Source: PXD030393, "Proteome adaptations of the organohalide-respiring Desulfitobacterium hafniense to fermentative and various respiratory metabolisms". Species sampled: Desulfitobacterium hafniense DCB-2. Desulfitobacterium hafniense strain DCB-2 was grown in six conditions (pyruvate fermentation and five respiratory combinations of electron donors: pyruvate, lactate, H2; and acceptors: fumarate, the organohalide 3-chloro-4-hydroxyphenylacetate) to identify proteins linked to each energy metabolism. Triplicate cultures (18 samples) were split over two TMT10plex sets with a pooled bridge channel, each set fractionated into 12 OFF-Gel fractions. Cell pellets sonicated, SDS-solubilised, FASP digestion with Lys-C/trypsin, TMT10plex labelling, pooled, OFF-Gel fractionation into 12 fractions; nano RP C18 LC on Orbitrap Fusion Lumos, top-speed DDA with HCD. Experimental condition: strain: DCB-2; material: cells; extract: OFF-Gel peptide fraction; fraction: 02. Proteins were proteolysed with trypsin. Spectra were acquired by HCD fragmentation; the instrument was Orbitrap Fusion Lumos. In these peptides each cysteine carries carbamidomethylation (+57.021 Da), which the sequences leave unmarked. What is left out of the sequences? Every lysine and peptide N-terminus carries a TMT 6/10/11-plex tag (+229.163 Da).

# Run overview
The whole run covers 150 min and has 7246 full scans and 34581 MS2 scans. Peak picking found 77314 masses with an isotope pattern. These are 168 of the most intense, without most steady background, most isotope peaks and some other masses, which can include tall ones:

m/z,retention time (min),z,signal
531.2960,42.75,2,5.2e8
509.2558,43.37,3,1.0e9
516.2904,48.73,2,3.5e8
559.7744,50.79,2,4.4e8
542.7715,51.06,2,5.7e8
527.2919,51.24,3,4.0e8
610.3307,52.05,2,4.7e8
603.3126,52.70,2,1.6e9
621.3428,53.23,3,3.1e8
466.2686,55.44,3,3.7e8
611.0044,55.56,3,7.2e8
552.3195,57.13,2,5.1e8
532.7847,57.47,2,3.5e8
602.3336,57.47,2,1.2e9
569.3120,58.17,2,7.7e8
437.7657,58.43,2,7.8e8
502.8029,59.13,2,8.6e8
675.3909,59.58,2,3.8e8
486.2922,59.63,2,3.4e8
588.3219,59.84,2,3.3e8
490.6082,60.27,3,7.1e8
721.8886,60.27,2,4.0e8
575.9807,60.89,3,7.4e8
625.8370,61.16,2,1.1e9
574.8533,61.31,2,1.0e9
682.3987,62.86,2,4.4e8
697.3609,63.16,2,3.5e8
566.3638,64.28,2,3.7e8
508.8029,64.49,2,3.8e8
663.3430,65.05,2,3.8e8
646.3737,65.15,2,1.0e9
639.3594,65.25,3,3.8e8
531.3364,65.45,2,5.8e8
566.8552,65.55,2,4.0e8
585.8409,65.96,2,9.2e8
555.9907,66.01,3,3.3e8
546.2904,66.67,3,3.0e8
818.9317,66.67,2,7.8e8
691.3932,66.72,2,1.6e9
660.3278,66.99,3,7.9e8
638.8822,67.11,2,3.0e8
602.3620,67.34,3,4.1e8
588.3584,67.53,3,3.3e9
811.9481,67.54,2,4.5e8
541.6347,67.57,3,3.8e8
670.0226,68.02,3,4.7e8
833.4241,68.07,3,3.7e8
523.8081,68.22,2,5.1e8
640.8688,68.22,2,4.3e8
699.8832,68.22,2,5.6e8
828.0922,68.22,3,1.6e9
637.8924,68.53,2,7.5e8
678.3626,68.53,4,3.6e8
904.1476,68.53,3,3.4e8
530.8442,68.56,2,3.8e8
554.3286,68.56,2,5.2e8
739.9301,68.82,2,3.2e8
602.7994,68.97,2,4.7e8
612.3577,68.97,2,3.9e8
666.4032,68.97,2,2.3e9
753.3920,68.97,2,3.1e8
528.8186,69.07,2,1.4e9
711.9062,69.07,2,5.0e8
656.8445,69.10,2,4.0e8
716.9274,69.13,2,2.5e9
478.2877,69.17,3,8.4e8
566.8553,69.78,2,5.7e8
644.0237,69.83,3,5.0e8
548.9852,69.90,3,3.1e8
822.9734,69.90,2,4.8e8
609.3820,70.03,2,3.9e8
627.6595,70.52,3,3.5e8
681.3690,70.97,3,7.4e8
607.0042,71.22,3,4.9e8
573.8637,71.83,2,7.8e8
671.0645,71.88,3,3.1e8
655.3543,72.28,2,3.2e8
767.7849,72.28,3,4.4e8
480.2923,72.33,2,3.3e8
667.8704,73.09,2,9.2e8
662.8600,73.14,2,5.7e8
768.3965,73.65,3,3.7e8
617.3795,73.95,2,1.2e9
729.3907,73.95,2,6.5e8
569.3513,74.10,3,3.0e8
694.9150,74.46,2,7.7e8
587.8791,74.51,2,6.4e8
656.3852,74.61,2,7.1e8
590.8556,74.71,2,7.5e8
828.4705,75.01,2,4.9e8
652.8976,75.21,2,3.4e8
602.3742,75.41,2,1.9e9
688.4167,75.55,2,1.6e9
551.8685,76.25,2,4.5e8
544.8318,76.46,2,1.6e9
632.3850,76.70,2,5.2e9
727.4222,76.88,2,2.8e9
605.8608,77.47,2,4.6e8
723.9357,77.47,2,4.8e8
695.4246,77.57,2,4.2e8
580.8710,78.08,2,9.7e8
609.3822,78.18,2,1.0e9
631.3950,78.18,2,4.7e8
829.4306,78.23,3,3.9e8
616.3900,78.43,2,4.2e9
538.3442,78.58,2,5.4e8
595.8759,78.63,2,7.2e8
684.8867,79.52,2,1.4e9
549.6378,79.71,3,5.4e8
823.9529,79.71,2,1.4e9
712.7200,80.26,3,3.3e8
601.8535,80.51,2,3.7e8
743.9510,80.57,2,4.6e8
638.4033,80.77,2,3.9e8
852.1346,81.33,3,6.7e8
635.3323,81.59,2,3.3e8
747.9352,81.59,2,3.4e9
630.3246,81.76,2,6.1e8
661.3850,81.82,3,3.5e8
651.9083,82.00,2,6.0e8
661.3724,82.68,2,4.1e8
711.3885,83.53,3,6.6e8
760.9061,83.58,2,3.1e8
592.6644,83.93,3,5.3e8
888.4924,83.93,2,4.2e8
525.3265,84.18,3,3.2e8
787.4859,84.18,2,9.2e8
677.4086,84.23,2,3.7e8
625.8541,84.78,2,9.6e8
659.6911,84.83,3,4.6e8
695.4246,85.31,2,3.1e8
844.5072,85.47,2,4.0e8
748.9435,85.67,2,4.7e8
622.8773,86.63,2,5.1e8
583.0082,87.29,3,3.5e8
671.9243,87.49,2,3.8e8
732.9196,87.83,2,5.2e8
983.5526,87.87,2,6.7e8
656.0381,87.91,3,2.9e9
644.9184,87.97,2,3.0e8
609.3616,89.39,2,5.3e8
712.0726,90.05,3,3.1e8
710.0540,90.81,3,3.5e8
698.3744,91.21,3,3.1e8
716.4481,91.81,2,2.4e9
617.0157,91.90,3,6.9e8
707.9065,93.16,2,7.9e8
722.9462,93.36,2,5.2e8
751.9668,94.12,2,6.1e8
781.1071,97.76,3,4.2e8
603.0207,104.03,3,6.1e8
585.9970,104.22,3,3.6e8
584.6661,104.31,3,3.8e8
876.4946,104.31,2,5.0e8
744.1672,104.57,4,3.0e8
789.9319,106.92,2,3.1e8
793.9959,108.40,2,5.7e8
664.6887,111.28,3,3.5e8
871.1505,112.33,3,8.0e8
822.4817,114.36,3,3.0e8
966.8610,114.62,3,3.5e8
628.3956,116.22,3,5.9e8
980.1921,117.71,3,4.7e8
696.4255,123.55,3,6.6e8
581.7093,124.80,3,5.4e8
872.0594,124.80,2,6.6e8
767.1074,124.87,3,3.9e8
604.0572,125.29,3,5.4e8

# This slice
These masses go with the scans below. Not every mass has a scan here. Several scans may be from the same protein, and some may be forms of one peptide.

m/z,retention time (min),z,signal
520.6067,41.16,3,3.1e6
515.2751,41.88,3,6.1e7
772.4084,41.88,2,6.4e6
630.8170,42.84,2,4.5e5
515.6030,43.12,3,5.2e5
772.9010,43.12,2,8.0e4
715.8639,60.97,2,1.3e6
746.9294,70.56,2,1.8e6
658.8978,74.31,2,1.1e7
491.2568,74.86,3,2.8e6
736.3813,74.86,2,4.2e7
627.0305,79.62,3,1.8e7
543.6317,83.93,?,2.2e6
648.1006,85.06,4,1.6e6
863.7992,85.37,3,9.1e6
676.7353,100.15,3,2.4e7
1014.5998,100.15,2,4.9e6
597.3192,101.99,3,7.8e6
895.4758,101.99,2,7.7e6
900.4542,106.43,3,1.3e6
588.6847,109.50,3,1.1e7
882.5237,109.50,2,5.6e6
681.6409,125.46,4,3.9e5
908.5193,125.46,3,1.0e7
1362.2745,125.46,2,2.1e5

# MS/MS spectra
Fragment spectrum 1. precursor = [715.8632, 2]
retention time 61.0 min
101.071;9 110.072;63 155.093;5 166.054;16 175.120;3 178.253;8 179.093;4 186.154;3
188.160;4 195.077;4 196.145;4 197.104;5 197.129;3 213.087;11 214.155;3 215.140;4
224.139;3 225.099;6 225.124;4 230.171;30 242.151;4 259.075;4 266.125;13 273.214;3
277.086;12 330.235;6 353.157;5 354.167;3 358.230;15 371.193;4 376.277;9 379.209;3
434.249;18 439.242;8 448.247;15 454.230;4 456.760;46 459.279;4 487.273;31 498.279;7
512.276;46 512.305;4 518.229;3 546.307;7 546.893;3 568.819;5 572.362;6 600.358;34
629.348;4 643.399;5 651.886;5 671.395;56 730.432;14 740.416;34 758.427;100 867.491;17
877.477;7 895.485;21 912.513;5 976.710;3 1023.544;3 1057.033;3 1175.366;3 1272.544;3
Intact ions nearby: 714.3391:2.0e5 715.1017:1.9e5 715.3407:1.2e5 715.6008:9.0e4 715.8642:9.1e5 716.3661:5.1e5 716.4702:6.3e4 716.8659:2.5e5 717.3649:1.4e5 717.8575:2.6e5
Match: QELASHQLEM(ox)
How sure: confident, 99%
Peak assignments:
101.071  imm. Q
110.072  imm. H
166.054  y1
197.104  int. SH-CO
214.155  int. QL-CO
225.099  int. SH
230.171  intact tag
242.151  int. QL
266.125  int. HQ
277.086  y2-H2O
330.235  a1
353.157  int. SHQ
358.230  b1
371.193  int. QLE
379.209  int. HQL
439.242  b6-H2O^2
448.247  b6^2
459.279  a2
487.273  b2
512.276  b7^2
518.229  y4-H2O
568.819  b8^2
572.362  a3
600.358  b3
643.399  a4
671.395  b4
730.432  a5
740.416  b5-H2O
758.427  b5
867.491  a6
877.477  b6-H2O
895.485  b6
1023.544  b7

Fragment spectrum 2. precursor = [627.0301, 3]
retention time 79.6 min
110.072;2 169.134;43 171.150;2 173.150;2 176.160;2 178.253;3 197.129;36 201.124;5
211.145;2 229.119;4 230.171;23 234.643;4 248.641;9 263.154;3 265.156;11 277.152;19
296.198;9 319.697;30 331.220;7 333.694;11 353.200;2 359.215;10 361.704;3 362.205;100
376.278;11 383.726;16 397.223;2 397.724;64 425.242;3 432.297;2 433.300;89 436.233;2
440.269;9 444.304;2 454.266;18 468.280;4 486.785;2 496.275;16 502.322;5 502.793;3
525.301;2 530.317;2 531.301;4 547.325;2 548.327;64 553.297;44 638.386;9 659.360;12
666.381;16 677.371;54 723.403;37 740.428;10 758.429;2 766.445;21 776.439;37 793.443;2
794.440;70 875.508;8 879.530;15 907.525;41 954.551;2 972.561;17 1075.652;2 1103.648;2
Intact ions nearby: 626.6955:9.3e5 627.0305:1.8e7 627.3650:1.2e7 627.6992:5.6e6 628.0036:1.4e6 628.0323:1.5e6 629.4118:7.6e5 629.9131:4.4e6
Match: EHGIGALPVVEN(deam)GK
How sure: confident, 99%
Peak assignments:
110.072  imm. H
169.134  int. PV-CO
197.129  int. PV
201.124  int. VE-CO
211.145  int. LP
229.119  int. VE
230.171  intact tag
248.641  b2^2
277.152  b3^2
296.198  int. PVV
331.220  a1
333.694  b4^2
353.200  b5-H2O^2
359.215  b1
362.205  b5^2
376.278  y1
397.724  b6^2
425.242  int. PVVE
433.300  y2
454.266  b7^2
468.280  a2
486.785  y7^2
496.275  b2
502.793  b8^2
525.301  a3
530.317  y3-H2O
531.301  y3-NH3
548.327  y3
553.297  b3
638.386  a4
659.360  y4-H2O
666.381  b4
677.371  y4
723.403  b5
758.429  y5-H2O
766.445  a6
776.439  y5
794.440  b6
875.508  y6
879.530  a7
907.525  b7
954.551  y7-H2O
972.561  y7
1075.652  a9
1103.648  b9

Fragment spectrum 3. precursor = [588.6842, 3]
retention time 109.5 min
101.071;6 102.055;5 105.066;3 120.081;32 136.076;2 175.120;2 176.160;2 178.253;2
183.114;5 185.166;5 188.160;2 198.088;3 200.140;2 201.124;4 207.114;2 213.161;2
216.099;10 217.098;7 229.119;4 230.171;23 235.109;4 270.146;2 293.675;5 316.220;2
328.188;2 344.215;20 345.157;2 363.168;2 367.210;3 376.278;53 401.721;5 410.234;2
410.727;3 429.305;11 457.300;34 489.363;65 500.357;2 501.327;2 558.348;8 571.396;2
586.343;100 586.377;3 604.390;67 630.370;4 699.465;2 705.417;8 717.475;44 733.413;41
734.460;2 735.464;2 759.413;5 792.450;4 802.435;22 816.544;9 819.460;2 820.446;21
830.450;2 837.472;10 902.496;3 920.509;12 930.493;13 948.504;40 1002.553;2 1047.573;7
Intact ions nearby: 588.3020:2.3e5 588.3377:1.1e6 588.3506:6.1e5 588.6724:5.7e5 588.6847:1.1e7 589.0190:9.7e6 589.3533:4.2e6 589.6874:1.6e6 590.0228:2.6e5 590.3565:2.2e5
Match: NIEFSQVLDLK
How sure: confident, 99%
Peak assignments:
101.071  imm. Q
102.055  imm. E
120.081  imm. F
185.166  int. VL-CO
198.088  int. SQ-H2O
201.124  int. LD-CO
207.114  int. FS-CO
213.161  int. VL
216.099  int. SQ
217.098  int. FS-H2O
229.119  int. LD
230.171  intact tag
235.109  int. FS
316.220  a1
328.188  int. VLD
344.215  b1
345.157  int. FSQ-H2O
363.168  int. FSQ
376.278  y1
429.305  a2
457.300  b2
489.363  y2
558.348  a3
586.343  b3
586.377  y3-H2O
604.390  y3
699.465  y4-H2O
705.417  a4
717.475  y4
733.413  b4
792.450  a5
802.435  b5-H2O
816.544  y5
820.446  b5
920.509  a6
930.493  b6-H2O
948.504  b6
1047.573  b7

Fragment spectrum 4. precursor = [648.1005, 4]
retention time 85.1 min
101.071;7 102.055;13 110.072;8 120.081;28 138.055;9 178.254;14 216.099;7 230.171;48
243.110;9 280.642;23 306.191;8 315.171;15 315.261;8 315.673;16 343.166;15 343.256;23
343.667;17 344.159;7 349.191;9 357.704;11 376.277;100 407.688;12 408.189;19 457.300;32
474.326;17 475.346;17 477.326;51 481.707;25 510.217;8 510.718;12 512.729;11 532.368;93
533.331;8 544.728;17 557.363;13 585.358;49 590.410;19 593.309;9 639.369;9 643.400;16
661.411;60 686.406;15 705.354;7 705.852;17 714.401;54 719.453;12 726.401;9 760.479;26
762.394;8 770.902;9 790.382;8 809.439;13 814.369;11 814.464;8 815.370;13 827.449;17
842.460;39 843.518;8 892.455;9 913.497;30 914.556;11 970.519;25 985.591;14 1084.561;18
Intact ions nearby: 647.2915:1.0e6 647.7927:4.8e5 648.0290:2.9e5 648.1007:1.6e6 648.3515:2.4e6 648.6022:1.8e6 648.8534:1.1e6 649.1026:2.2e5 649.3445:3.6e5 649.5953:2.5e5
Match: INQEQAGNTQNIAAM(ox)VEGVK
How sure: confident, 99%
Peak assignments:
101.071  imm. Q
102.055  imm. E
216.099  int. NT
230.171  intact tag
243.110  int. NQ
315.261  a1
343.256  b1
344.159  int. NTQ
376.277  y1
457.300  b2
475.346  y2
532.368  y3
557.363  a3
585.358  b3
643.400  y4-H2O
661.411  y4
686.406  a4
714.401  b4
760.479  y5
814.464  a5
842.460  b5
843.518  y6-CH4SO
913.497  b6
914.556  y7-CH4SO
970.519  b7
985.591  y8-CH4SO
1084.561  b8

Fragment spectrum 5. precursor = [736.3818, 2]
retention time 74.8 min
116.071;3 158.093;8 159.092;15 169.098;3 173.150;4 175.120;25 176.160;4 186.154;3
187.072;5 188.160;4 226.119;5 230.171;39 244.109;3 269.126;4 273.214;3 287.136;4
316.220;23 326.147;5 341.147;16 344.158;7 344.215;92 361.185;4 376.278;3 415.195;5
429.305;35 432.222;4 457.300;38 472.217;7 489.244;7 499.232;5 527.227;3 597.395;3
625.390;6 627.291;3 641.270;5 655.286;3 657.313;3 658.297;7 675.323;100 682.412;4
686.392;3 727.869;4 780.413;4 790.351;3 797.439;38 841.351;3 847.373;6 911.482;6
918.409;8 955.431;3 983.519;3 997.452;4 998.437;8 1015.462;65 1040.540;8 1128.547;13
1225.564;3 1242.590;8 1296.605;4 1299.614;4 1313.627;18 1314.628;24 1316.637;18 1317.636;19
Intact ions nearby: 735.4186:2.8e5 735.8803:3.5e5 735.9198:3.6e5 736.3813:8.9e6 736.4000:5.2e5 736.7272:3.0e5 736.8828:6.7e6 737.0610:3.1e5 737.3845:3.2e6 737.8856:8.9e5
Match: NLPAGDWGAGER
How sure: confident, 99%
Peak assignments:
158.093  y1-NH3
159.092  imm. W
169.098  int. PA
175.120  y1
187.072  int. GE
226.119  int. PAG
230.171  intact tag
244.109  int. WG
287.136  y2-NH3
316.220  a1
341.147  int. PAGD
344.158  y3-NH3
344.215  b1
361.185  y3
415.195  y4-NH3
429.305  a2
432.222  y4
457.300  b2
472.217  y5-NH3
489.244  y5
499.232  y10-H2O^2
527.227  int. PAGDW
597.395  a4
625.390  b4
657.313  y6-H2O
658.297  y6-NH3
675.323  y6
682.412  b5
727.869  precursor-NH3^2
780.413  b6-NH3
790.351  y7
797.439  b6
847.373  y8
918.409  y9
983.519  b7
997.452  y10-H2O
998.437  y10-NH3
1015.462  y10
1040.540  b8
1128.547  y11

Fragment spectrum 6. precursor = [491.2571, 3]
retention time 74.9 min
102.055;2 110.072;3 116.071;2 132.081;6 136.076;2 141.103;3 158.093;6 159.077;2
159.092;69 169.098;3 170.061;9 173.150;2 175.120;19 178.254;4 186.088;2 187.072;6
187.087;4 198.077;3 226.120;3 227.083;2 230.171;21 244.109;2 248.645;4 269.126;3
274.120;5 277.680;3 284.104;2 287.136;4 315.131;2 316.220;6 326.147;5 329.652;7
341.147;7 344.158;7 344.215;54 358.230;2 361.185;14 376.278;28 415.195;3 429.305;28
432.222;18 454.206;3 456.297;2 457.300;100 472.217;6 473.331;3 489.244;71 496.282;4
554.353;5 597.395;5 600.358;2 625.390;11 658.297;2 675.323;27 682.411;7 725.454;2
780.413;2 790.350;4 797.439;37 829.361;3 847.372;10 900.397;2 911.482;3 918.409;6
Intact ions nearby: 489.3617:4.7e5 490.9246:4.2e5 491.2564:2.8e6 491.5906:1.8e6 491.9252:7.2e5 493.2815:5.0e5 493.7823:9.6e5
Same neutral mass as scan 5, in a different charge state and at about the same time. Recurring here: scan 5's y1, y3, y4, y5, y6, y7, y8 and y9.
Match: NLPAGDWGAGER
How sure: confident, 99%
Peak assignments:
102.055  imm. E
141.103  int. PA-CO
158.093  y1-NH3
159.077  int. GE-CO
159.092  imm. W
169.098  int. PA
175.120  y1
186.088  int. GAG
187.072  int. GE
226.120  int. PAG
230.171  intact tag
244.109  int. WG
287.136  y2-NH3
315.131  int. GAGE
316.220  a1
329.652  y6-NH3^2
341.147  int. PAGD
344.158  y3-NH3
344.215  b1
361.185  y3
415.195  y4-NH3
429.305  a2
432.222  y4
457.300  b2
472.217  y5-NH3
489.244  y5
554.353  b3
597.395  a4
625.390  b4
658.297  y6-NH3
675.323  y6
682.411  b5
780.413  b6-NH3
790.350  y7
797.439  b6
829.361  y8-H2O
847.372  y8
900.397  y9-H2O
918.409  y9

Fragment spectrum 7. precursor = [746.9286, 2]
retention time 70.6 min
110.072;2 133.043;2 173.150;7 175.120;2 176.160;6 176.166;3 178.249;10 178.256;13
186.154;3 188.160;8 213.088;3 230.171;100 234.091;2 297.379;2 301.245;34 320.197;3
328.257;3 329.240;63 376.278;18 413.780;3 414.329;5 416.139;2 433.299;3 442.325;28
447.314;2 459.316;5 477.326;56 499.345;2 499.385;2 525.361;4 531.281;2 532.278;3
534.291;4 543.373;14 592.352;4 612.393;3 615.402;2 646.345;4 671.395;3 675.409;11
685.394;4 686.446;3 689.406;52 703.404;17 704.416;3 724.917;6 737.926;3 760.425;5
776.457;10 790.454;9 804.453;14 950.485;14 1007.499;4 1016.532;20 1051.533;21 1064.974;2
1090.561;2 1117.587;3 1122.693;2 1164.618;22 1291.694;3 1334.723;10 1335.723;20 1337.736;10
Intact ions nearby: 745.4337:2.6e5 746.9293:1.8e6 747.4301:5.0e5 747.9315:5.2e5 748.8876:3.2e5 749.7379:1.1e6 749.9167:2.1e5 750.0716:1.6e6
Match: VITCTPDTK
How sure: confident, 99%
Peak assignments:
133.043  imm. C(cam)
213.088  int. PD
230.171  intact tag
301.245  a1
329.240  b1
376.278  y1
414.329  a2
442.325  b2
459.316  y2-H2O
477.326  y2
525.361  b3-H2O
543.373  b3
592.352  y3
671.395  y4-H2O
675.409  a4
685.394  b4-H2O
689.406  y4
703.404  b4
737.926  precursor-H2O^2
776.457  a5
790.454  y5
804.453  b5
950.485  y6
1016.532  b7
1051.533  y7
1117.587  b8
1164.618  y8

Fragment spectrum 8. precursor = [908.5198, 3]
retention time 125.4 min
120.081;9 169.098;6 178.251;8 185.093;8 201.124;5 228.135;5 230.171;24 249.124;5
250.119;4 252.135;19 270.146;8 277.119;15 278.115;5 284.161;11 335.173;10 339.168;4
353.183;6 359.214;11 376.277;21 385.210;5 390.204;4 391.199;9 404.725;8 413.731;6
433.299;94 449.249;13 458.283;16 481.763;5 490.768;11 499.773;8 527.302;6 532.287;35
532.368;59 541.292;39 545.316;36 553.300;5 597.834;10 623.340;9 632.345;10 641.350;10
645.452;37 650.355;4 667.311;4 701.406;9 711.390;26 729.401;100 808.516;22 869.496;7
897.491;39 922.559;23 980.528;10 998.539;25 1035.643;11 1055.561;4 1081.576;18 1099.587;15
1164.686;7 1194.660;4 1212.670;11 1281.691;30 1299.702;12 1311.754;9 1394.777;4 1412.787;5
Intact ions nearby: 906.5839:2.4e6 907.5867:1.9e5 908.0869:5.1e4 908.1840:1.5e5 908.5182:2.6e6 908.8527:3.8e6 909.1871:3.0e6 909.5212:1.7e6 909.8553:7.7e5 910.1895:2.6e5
Match: EVSPSPATTLSIFELNYLVGK
How sure: confident, 99%
Peak assignments:
120.081  imm. F
169.098  int. PA
185.093  int. SP
201.124  int. LS
228.135  int. LN
230.171  intact tag
249.124  int. FE-CO
250.119  int. NY-CO
252.135  int. PAT-H2O
270.146  int. PAT
277.119  int. FE
278.115  int. NY
284.161  int. VSP
353.183  int. PSPA
359.214  b1
376.277  y1
390.204  int. IFE
391.199  int. LNY
433.299  y2
458.283  b2
527.302  b3-H2O
532.368  y3
545.316  b3
645.452  y4
701.406  a5
711.390  b5-H2O
729.401  b5
808.516  y5
869.496  a7
897.491  b7
922.559  y6
980.528  b8-H2O
998.539  b8
1035.643  y7
1081.576  b9-H2O
1099.587  b9
1164.686  y8
1194.660  b10-H2O
1212.670  b10
1281.691  b11-H2O
1299.702  b11
1311.754  y9
1394.777  b12-H2O
1412.787  b12

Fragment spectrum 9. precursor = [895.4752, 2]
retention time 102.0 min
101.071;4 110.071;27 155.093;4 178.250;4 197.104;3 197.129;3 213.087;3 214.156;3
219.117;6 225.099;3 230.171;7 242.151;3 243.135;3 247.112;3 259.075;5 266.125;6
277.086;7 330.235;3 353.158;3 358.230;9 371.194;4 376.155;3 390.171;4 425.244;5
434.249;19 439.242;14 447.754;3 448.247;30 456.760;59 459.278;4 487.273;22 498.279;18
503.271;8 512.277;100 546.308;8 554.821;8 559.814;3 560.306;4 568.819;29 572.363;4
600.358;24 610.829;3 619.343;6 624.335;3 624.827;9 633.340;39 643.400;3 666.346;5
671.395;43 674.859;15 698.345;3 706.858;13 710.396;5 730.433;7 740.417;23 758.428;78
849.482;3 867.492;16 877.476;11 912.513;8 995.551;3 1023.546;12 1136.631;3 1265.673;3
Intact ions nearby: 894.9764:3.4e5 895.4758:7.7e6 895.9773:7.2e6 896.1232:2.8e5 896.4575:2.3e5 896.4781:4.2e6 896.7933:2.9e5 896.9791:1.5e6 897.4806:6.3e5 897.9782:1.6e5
Relative to scan 1, the neutral mass is about 359.22 Da heavier. The peaks in common include that scan's b2, b3, b4, b5, b6^2, b7, b7^2 and b8^2.
Match: QELASHQLEM(ox)VLF
How sure: confident, 99%
Peak assignments:
101.071  imm. Q
110.071  imm. H
197.104  int. SH-CO
214.156  int. QL-CO
219.117  int. M(ox)V-CO
225.099  int. SH
230.171  intact tag
242.151  int. QL
243.135  int. EL
247.112  int. M(ox)V
259.075  int. EM(ox)-H2O
266.125  int. HQ
277.086  int. EM(ox)
330.235  a1
353.158  int. SHQ
358.230  b1
371.194  int. QLE
376.155  int. EM(ox)V
390.171  int. LEM(ox)
439.242  b6-H2O^2
448.247  b6^2
459.278  a2
487.273  b2
503.271  b7-H2O^2
512.277  b7^2
559.814  b8-H2O^2
560.306  b8-NH3^2
568.819  b8^2
572.363  a3
600.358  b3
624.335  b9-H2O^2
624.827  b9-NH3^2
633.340  b9^2
643.400  a4
671.395  b4
698.345  b10-NH3^2
706.858  b10^2
730.433  a5
740.417  b5-H2O
758.428  b5
877.476  b6-H2O
995.551  a7
1023.546  b7
1136.631  b8
1265.673  b9

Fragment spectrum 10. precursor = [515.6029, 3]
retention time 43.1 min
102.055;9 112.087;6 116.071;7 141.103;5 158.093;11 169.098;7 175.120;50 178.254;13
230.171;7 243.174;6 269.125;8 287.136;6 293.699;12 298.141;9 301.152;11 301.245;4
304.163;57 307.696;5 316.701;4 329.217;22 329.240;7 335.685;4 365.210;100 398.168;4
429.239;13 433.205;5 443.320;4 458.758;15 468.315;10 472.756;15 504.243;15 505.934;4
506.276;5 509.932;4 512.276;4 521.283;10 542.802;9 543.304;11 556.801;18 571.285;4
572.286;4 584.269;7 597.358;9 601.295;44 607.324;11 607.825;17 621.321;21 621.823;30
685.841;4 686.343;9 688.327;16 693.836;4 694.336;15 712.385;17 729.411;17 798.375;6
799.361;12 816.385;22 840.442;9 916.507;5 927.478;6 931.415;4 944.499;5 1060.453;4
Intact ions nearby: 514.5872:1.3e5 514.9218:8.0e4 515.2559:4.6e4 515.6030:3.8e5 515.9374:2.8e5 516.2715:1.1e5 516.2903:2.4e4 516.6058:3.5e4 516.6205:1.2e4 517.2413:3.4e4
Match: VREDQSPAEQ(deam)R
How sure: confident, 99%
Peak assignments:
102.055  imm. E
112.087  imm. R-NH3
141.103  int. PA-CO
158.093  y1-NH3
169.098  int. PA
175.120  y1
230.171  intact tag
243.174  b2^2
287.136  y2-NH3
298.141  int. PAE
301.152  y5^2
301.245  a1
304.163  y2
307.696  b3^2
329.240  b1
365.210  b4^2
429.239  b5^2
433.205  y3
468.315  b2-NH3
472.756  b6^2
504.243  y4
509.932  precursor-NH3^3
512.276  b7-H2O^2
521.283  b7^2
556.801  b8^2
584.269  y5-NH3
597.358  b3-NH3
601.295  y5
621.321  b9^2
621.823  b9^2 13C
685.841  b10^2
688.327  y6
712.385  b4-NH3
729.411  b4
798.375  y7-H2O
799.361  y7-NH3
816.385  y7
840.442  b5-NH3
916.507  a6
927.478  b6-NH3
931.415  y8
944.499  b6
1060.453  y9

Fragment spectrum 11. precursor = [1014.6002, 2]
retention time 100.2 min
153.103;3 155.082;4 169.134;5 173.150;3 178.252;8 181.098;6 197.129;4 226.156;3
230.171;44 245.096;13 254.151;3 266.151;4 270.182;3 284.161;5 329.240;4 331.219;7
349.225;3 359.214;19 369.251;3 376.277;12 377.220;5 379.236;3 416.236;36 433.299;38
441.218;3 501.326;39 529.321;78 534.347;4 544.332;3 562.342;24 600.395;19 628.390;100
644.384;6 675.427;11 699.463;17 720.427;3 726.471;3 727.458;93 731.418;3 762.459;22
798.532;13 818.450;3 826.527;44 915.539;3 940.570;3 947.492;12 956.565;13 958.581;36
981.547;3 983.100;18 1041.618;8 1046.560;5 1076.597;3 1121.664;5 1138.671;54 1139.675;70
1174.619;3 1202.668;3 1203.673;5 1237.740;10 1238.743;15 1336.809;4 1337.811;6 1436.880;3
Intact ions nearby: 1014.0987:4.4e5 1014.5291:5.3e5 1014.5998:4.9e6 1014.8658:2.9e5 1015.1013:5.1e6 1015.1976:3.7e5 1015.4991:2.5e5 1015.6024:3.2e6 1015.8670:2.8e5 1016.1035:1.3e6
Match: EGIVVVPM(ox)PVSIEGK
How sure: confident, 99%
Peak assignments:
169.134  int. VP-CO
197.129  int. VP
230.171  intact tag
245.096  int. PM(ox)
266.151  int. PVS-H2O
270.182  int. GIV
284.161  int. PVS
331.219  a1
359.214  b1
369.251  int. GIVV
376.277  y1
416.236  b2
433.299  y2
441.218  int. VPM(ox)P
501.326  a3
529.321  b3
544.332  y3-H2O
562.342  y3
600.395  a4
628.390  b4
675.427  y4
699.463  a5
727.458  b5
762.459  y5
798.532  a6
826.527  b6
940.570  y7-H2O
958.581  y7
1041.618  y8-CH4SO
1138.671  y9-CH4SO
1139.675  y9-CH4SO 13C
1202.668  y9
1237.740  y10-CH4SO
1336.809  y11-CH4SO
1337.811  y11-CH4SO 13C
Another precursor seems to contribute: VTVDSSEVQVDM(ox)PGVITAM(ox)TWTGK (3+), giving y3 534.347, b4 644.384, y4 720.427, b5 731.418, b6 818.450, b7 947.492, b8 1046.560, b9 1174.619

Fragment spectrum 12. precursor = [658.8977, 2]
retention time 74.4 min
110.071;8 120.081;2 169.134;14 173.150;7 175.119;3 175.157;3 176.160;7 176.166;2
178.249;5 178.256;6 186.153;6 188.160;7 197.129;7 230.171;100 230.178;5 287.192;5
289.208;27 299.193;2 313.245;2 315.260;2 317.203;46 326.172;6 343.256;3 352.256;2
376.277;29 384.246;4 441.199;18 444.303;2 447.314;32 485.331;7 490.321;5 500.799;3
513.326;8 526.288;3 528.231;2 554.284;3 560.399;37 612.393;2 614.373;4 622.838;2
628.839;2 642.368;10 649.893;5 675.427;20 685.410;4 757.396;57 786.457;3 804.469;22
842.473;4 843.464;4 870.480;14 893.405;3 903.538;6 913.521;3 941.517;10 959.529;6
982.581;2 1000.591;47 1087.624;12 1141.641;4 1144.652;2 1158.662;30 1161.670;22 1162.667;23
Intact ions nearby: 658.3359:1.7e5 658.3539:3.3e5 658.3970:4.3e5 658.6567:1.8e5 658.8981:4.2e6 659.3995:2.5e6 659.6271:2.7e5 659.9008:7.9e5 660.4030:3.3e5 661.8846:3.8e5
Match: SPVEDIAK
How sure: confident, 99%
Peak assignments:
169.134  int. PV-CO
197.129  int. PV
230.171  intact tag
289.208  a1
317.203  b1
326.172  int. PVE
376.277  y1
441.199  int. PVED
447.314  y2
485.331  a3
500.799  y7^2
513.326  b3
554.284  int. PVEDI
560.399  y3
614.373  a4
642.368  b4
649.893  precursor-H2O^2
675.427  y4
757.396  b5
786.457  y5-H2O
804.469  y5
870.480  b6
903.538  y6
913.521  a7
941.517  b7
982.581  y7-H2O
1000.591  y7

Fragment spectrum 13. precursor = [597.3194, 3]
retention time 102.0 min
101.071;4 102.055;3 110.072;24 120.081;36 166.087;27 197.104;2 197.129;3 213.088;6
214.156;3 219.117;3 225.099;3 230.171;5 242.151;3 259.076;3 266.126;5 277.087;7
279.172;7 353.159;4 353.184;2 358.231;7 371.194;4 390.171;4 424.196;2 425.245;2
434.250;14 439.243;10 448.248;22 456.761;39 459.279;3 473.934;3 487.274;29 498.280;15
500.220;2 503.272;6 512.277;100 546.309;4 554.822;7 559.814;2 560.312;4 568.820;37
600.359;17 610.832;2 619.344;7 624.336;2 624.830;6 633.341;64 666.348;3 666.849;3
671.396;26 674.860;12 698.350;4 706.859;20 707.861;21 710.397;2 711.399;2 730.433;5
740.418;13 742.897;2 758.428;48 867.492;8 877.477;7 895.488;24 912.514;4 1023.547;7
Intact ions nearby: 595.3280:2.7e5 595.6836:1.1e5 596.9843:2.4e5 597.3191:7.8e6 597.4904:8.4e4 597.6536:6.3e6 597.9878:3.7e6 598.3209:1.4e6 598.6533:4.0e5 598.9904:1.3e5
The same neutral mass as scan 9, in a different charge state and at about the same time. The peaks in common include that scan's b4, b5, b6^2, b7, b7^2, b8^2, b9^2 and b10^2.
Match: QELASHQLEM(ox)VLF
How sure: confident, 99%
Peak assignments:
101.071  imm. Q
102.055  imm. E
110.072  imm. H
120.081  imm. F
166.087  y1
197.104  int. SH-CO
214.156  int. QL-CO
225.099  int. SH
230.171  intact tag
242.151  int. QL
259.076  int. EM(ox)-H2O
266.126  int. HQ
277.087  int. EM(ox)
279.172  y2
353.159  int. SHQ
353.184  int. QLE-H2O
358.231  b1
371.194  int. QLE
390.171  int. LEM(ox)
424.196  int. ASHQ
439.243  b6-H2O^2
448.248  b6^2
459.279  a2
487.274  b2
503.272  b7-H2O^2
512.277  b7^2
559.814  b8-H2O^2
560.312  b8-NH3^2
568.820  b8^2
600.359  b3
624.336  b9-H2O^2
624.830  b9-NH3^2
633.341  b9^2
671.396  b4
698.350  b10-NH3^2
706.859  b10^2
707.861  y12-H2O^2
730.433  a5
740.418  b5-H2O
758.428  b5
867.492  a6
877.477  b6-H2O
895.488  b6
1023.547  b7

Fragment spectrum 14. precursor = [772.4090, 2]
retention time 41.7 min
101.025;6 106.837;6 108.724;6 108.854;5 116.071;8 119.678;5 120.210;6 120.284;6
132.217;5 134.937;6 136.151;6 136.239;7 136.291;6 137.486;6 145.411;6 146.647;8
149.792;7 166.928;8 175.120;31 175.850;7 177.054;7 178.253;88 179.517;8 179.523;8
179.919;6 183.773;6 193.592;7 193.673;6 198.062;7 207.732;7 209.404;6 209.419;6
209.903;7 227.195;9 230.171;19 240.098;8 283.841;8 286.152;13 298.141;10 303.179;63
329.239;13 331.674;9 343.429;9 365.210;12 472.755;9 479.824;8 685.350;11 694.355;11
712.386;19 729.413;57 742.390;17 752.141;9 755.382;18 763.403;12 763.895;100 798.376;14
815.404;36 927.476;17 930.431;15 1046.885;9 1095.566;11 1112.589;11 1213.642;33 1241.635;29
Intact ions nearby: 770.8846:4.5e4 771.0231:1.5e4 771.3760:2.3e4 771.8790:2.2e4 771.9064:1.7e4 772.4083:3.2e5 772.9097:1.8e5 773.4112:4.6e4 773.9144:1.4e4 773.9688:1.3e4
Compared with scan 10, this peptide measures about 0.98 Da lighter. The peaks in common include that scan's b1, b4, b6^2 and y1. Moved by the same mass, divided by the ion's charge: that scan's b10^2 to 685.350, y2 to 303.179, y7 to 815.404, y8 to 930.431.
Match: VREDQSPAEQR
How sure: confident, 99%
Peak assignments:
175.120  y1
230.171  intact tag
286.152  y2-NH3
298.141  int. PAE
303.179  y2
329.239  b1
472.755  b6^2
685.350  b10^2
712.386  b4-NH3
729.413  b4
763.403  precursor-H2O^2
763.895  precursor-NH3^2
798.376  y7-NH3
815.404  y7
927.476  b6-NH3
930.431  y8
1095.566  b8-NH3
1112.589  b8
1213.642  a9
1241.635  b9

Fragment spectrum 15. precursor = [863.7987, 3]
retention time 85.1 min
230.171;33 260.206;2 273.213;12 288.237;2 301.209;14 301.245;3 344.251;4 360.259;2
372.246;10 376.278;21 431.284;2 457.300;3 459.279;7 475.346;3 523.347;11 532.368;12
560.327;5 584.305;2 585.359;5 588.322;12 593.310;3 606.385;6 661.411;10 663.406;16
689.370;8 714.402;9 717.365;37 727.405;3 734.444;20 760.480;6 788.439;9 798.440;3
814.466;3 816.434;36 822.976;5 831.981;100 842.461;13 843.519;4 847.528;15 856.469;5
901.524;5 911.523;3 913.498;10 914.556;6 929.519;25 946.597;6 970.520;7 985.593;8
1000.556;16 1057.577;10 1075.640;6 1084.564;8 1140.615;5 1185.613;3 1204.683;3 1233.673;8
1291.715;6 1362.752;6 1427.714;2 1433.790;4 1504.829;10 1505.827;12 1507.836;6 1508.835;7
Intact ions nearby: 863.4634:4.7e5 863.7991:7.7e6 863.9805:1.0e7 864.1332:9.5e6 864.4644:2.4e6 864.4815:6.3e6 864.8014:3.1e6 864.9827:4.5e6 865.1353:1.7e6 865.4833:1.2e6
Same neutral mass as scan 4, at another charge and at about the same time. Recurring here: that scan's b6, b7, b8, y1, y2, y3, y4 and y5.
Match: INQEQAGNTQNIAAM(ox)VEGVK
How sure: confident, 99%
Peak assignments:
230.171  intact tag
376.278  y1
457.300  b2
475.346  y2
532.368  y3
585.359  b3
661.411  y4
714.402  b4
760.480  y5
814.466  a5
842.461  b5
843.519  y6-CH4SO
913.498  b6
914.556  y7-CH4SO
970.520  b7
985.593  y8-CH4SO
1084.564  b8
1185.613  b9
1427.714  b11
1505.827  y12
Another precursor seems to contribute: AASEEVIAGM(ox)FK (2+), giving b2 372.246, b3 459.279, y2 523.347, b4 588.322, b5 717.365, y4 727.405, y5 798.440, b6 816.434, y6 911.523, b7 929.519, b8 1000.556, b9 1057.577

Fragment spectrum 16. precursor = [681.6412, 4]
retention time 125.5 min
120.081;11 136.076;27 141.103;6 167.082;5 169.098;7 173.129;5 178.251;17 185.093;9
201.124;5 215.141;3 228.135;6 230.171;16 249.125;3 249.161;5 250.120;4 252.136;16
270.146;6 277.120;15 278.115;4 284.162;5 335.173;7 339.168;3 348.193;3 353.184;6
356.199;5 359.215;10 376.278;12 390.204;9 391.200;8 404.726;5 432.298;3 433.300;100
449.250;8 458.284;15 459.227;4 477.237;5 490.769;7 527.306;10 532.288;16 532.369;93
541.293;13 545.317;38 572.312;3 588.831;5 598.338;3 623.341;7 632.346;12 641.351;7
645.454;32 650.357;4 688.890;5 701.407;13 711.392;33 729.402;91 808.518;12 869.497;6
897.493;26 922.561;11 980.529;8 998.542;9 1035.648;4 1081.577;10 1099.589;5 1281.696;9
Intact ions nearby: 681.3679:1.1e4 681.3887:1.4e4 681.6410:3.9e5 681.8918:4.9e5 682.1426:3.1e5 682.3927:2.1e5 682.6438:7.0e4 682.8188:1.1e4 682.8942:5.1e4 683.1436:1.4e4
The same neutral mass as scan 8, at another charge and at about the same time. The peaks in common include scan 8's b9, y1, y2, y3, y4, y5, y6 and y7.
Match: EVSPSPATTLSIFELNYLVGK
How sure: confident, 99%
Peak assignments:
120.081  imm. F
136.076  imm. Y
141.103  int. PA-CO
167.082  int. SP-H2O
169.098  int. PA
173.129  int. LS-CO
185.093  int. SP
201.124  int. LS
215.141  int. TL
228.135  int. LN
230.171  intact tag
249.125  int. FE-CO
250.120  int. NY-CO
252.136  int. PAT-H2O
270.146  int. PAT
277.120  int. FE
278.115  int. NY
284.162  int. VSP
348.193  int. SIF
353.184  int. PSPA
359.215  b1
376.278  y1
390.204  int. IFE
391.200  int. LNY
433.300  y2
458.284  b2
477.237  int. SIFE
527.306  b3-H2O
532.369  y3
545.317  b3
645.454  y4
701.407  a5
711.392  b5-H2O
729.402  b5
808.518  y5
869.497  a7
897.493  b7
922.561  y6
980.529  b8-H2O
998.542  b8
1035.648  y7
1081.577  b9-H2O
1099.589  b9
1281.696  b11-H2O

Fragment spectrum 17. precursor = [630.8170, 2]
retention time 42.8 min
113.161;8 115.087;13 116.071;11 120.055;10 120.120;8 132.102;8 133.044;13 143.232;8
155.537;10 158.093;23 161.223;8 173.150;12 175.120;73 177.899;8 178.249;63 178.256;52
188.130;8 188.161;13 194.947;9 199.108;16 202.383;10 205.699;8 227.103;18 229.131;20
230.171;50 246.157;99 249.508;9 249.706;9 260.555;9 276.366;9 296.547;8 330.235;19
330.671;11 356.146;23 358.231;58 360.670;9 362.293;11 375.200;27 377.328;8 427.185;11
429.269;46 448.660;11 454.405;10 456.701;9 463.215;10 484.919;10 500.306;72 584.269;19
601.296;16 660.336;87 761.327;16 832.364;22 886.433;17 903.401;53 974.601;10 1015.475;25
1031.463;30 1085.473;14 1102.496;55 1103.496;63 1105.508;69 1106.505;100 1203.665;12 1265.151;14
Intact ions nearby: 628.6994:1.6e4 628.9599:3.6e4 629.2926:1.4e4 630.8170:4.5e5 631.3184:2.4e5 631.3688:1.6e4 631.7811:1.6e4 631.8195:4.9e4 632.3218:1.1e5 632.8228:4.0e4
Match: QAACPEEAR
How sure: confident, 99%
Peak assignments:
133.044  imm. C(cam)
158.093  y1-NH3
175.120  y1
199.108  int. PE-CO
227.103  int. PE
229.131  y2-NH3
230.171  intact tag
246.157  y2
330.235  a1
356.146  int. PEE
358.231  b1
375.200  y3
427.185  int. PEEA
429.269  b2
500.306  b3
584.269  y5-NH3
601.296  y5
660.336  b4
761.327  y6
832.364  y7
886.433  b6
903.401  y8
1015.475  b7

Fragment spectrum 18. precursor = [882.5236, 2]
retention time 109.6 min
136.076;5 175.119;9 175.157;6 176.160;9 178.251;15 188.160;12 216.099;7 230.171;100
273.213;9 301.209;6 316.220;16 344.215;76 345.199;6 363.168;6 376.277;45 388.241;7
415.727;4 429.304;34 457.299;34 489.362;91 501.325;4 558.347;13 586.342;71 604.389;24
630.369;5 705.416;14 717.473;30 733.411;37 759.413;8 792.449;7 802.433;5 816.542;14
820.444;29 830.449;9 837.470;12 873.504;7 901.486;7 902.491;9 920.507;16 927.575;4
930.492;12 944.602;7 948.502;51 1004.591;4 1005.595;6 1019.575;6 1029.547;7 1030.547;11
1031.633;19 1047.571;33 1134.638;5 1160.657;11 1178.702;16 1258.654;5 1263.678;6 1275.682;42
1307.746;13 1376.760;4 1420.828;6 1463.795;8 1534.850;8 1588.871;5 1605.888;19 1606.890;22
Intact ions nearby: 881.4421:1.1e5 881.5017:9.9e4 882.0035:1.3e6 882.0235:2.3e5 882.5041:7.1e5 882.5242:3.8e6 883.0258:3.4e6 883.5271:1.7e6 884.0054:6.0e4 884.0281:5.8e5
The same neutral mass as scan 3, at another charge and at about the same time. Shared peaks include that scan's b5, b6, b7, y1, y2, y3, y4 and y5.
Match: NIEFSQVLDLK
How sure: confident, 99%
Peak assignments:
216.099  int. SQ
230.171  intact tag
316.220  a1
344.215  b1
363.168  int. FSQ
376.277  y1
429.304  a2
457.299  b2
489.362  y2
558.347  a3
586.342  b3
604.389  y3
705.416  a4
717.473  y4
733.411  b4
792.449  a5
802.433  b5-H2O
816.542  y5
820.444  b5
920.507  a6
927.575  y6-NH3
930.492  b6-H2O
944.602  y6
948.502  b6
1019.575  a7
1030.547  b7-NH3
1031.633  y7
1047.571  b7
1160.657  b8
1178.702  y8
1258.654  b9-NH3
1275.682  b9
1307.746  y9
1420.828  y10

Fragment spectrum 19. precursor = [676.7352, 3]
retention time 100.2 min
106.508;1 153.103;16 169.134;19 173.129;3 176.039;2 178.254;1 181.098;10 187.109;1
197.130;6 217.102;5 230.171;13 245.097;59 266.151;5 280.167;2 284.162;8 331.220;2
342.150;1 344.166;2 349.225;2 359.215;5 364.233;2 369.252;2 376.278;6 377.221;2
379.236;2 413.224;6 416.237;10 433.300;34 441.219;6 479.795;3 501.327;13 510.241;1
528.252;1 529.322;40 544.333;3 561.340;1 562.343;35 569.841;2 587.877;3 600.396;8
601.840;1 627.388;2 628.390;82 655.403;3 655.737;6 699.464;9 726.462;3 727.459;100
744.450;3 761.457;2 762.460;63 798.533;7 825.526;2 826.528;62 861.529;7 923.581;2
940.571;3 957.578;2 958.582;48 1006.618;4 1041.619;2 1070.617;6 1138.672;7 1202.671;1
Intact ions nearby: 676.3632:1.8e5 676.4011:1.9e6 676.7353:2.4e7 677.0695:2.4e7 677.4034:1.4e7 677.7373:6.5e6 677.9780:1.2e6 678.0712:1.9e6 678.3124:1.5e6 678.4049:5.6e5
Same neutral mass as scan 11, in a different charge state and at about the same time. Shared peaks include that scan's b5, b6, y1, y2, y3, y5, y7 and y9.
Match: EGIVVVPM(ox)PVSIEGK
How sure: confident, 99%
Peak assignments:
169.134  int. VP-CO
187.109  int. VS
197.130  int. VP
217.102  int. PM(ox)-CO
230.171  intact tag
245.097  int. PM(ox)
266.151  int. PVS-H2O
284.162  int. PVS
331.220  a1
342.150  int. PM(ox)P
344.166  int. VPM(ox)
359.215  b1
369.252  int. GIVV
376.278  y1
416.237  b2
433.300  y2
441.219  int. VPM(ox)P
479.795  y7^2
501.327  a3
528.252  int. PM(ox)PVS
529.322  b3
544.333  y3-H2O
562.343  y3
569.841  y9-CH4SO^2
600.396  a4
601.840  y9^2
628.390  b4
655.403  precursor-CH4SO^3
655.737  precursor-CH4SO^3 13C
699.464  a5
727.459  b5
744.450  y5-H2O
762.460  y5
798.533  a6
826.528  b6
861.529  y6
923.581  b7
940.571  y7-H2O
958.582  y7
1006.618  b8-CH4SO
1041.619  y8-CH4SO
1070.617  b8
1138.672  y9-CH4SO
1202.671  y9

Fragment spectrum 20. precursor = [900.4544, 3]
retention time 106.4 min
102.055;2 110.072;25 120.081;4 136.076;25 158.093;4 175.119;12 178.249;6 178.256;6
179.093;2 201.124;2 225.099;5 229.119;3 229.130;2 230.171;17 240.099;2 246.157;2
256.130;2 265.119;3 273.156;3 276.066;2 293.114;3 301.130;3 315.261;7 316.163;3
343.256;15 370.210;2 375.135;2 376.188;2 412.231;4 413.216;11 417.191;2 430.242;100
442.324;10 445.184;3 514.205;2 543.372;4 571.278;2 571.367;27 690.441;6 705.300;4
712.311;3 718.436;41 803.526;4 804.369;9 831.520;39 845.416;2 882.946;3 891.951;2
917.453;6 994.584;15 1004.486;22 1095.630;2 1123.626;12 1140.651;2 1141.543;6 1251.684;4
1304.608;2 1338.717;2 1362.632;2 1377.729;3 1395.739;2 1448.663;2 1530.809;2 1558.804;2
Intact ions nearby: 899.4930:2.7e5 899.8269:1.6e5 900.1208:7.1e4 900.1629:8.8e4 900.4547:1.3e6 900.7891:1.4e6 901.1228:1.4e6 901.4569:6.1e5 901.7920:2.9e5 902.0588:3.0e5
Match: IVEFIYEQSGYHSIVCDPSAR
How sure: confident, 99%
Peak assignments:
102.055  imm. E
110.072  imm. H
120.081  imm. F
136.076  imm. Y
158.093  y1-NH3
175.119  y1
201.124  int. SI
225.099  int. HS
229.119  int. VE
229.130  y2-NH3
230.171  intact tag
246.157  y2
256.130  int. PSA
265.119  int. YE-CO
276.066  int. CD
293.114  int. YE
301.130  int. YH
315.261  a1
316.163  y3-NH3
343.256  b1
375.135  int. VCD
376.188  int. VEF
412.231  y4-H2O
413.216  y4-NH3
430.242  y4
442.324  b2
445.184  int. SGYH
543.372  a3
571.278  y10^2
571.367  b3
690.441  a4
705.300  y6
718.436  b4
803.526  a5
804.369  y7
831.520  b5
882.946  b13-H2O^2
891.951  b13^2
917.453  y8
994.584  b6
1004.486  y9
1095.630  a7
1123.626  b7
1141.543  y10
1251.684  b8
1304.608  y11
1338.717  b9
1377.729  b10-H2O
1395.739  b10
1448.663  y13
1530.809  a11
1558.804  b11

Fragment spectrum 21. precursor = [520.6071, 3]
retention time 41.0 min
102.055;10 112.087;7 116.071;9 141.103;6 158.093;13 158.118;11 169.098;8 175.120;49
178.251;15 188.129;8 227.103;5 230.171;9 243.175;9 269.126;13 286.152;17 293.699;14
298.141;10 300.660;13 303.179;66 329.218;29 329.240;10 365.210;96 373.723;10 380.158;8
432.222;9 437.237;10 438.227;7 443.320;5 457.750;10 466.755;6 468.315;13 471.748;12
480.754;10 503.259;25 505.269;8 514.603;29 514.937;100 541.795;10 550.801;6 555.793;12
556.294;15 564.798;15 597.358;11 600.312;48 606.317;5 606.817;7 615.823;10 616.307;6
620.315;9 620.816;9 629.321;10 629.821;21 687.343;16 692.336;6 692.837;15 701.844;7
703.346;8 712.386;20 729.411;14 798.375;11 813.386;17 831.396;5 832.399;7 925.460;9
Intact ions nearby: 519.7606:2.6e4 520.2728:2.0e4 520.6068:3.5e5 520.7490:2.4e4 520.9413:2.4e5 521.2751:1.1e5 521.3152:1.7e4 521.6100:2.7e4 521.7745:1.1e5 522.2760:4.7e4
Match: no confident match

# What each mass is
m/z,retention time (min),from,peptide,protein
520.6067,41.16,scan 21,unassigned,-
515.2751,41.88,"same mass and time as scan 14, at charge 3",VREDQSPAEQR,Hydroxypyruvate isomerase (B8G117)
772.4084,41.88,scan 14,VREDQSPAEQR,Hydroxypyruvate isomerase (B8G117)
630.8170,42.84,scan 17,QAACPEEAR,DegV family protein (B8FWG0)
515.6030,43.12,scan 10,VREDQSPAEQ(deam)R,Hydroxypyruvate isomerase (B8G117)
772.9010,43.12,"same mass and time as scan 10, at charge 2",VREDQSPAEQ(deam)R,Hydroxypyruvate isomerase (B8G117)
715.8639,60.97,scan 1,QELASHQLEM(ox),Hydroxypyruvate isomerase (B8G117)
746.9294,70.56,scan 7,VITCTPDTK,CBS domain containing protein (B8G0J8)
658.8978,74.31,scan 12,SPVEDIAK,4Fe-4S ferredoxin iron-sulfur binding domain protein (B8FRX5)
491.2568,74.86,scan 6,NLPAGDWGAGER,Hydroxypyruvate isomerase (B8G117)
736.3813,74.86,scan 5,NLPAGDWGAGER,Hydroxypyruvate isomerase (B8G117)
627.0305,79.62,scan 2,EHGIGALPVVEN(deam)GK,CBS domain containing protein (B8G0J8)
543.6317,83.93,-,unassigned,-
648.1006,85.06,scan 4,INQEQAGNTQNIAAM(ox)VEGVK,Methyl-accepting chemotaxis sensory transducer (B8FWL9)
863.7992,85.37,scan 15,INQEQAGNTQNIAAM(ox)VEGVK,Methyl-accepting chemotaxis sensory transducer (B8FWL9)
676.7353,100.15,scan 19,EGIVVVPM(ox)PVSIEGK,DegV family protein (B8FWG0)
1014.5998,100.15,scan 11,EGIVVVPM(ox)PVSIEGK,DegV family protein (B8FWG0)
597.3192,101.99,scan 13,QELASHQLEM(ox)VLF,Hydroxypyruvate isomerase (B8G117)
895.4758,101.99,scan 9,QELASHQLEM(ox)VLF,Hydroxypyruvate isomerase (B8G117)
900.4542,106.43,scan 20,IVEFIYEQSGYHSIVCDPSAR,Methyl-accepting chemotaxis sensory transducer (B8FWL9)
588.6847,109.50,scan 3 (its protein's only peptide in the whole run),NIEFSQVLDLK,Cupin 2 conserved barrel domain protein (B8FZW4) (rests on one peptide)
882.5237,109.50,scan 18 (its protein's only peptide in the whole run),NIEFSQVLDLK,Cupin 2 conserved barrel domain protein (B8FZW4) (rests on one peptide)
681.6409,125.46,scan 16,EVSPSPATTLSIFELNYLVGK,CBS domain containing protein (B8G0J8)
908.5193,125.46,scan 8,EVSPSPATTLSIFELNYLVGK,CBS domain containing protein (B8G0J8)
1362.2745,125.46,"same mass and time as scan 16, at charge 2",EVSPSPATTLSIFELNYLVGK,CBS domain containing protein (B8G0J8)

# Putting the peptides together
- Scans 1, 5, 6, 9, 10, 13 and 14: 4 peptides of Hydroxypyruvate isomerase (Dhaf_1174, B8G117). These scans cover residues 51-75 and 113-123 of its 262 residues.
- Scans 2, 7, 8 and 16: 3 peptides of CBS domain containing protein (Dhaf_4941, B8G0J8). These scans cover residues 54-74, 85-93 and 103-116 of its 208 residues.
- Scans 4, 15 and 20: 2 peptides of Methyl-accepting chemotaxis sensory transducer (Dhaf_4516, B8FWL9). These scans cover residues 11-31 and 253-272 of its 285 residues.
- Scans 11, 17 and 19: 2 peptides of DegV family protein (Dhaf_2746, B8FWG0). These scans cover residues 21-35 and 234-242 of its 281 residues.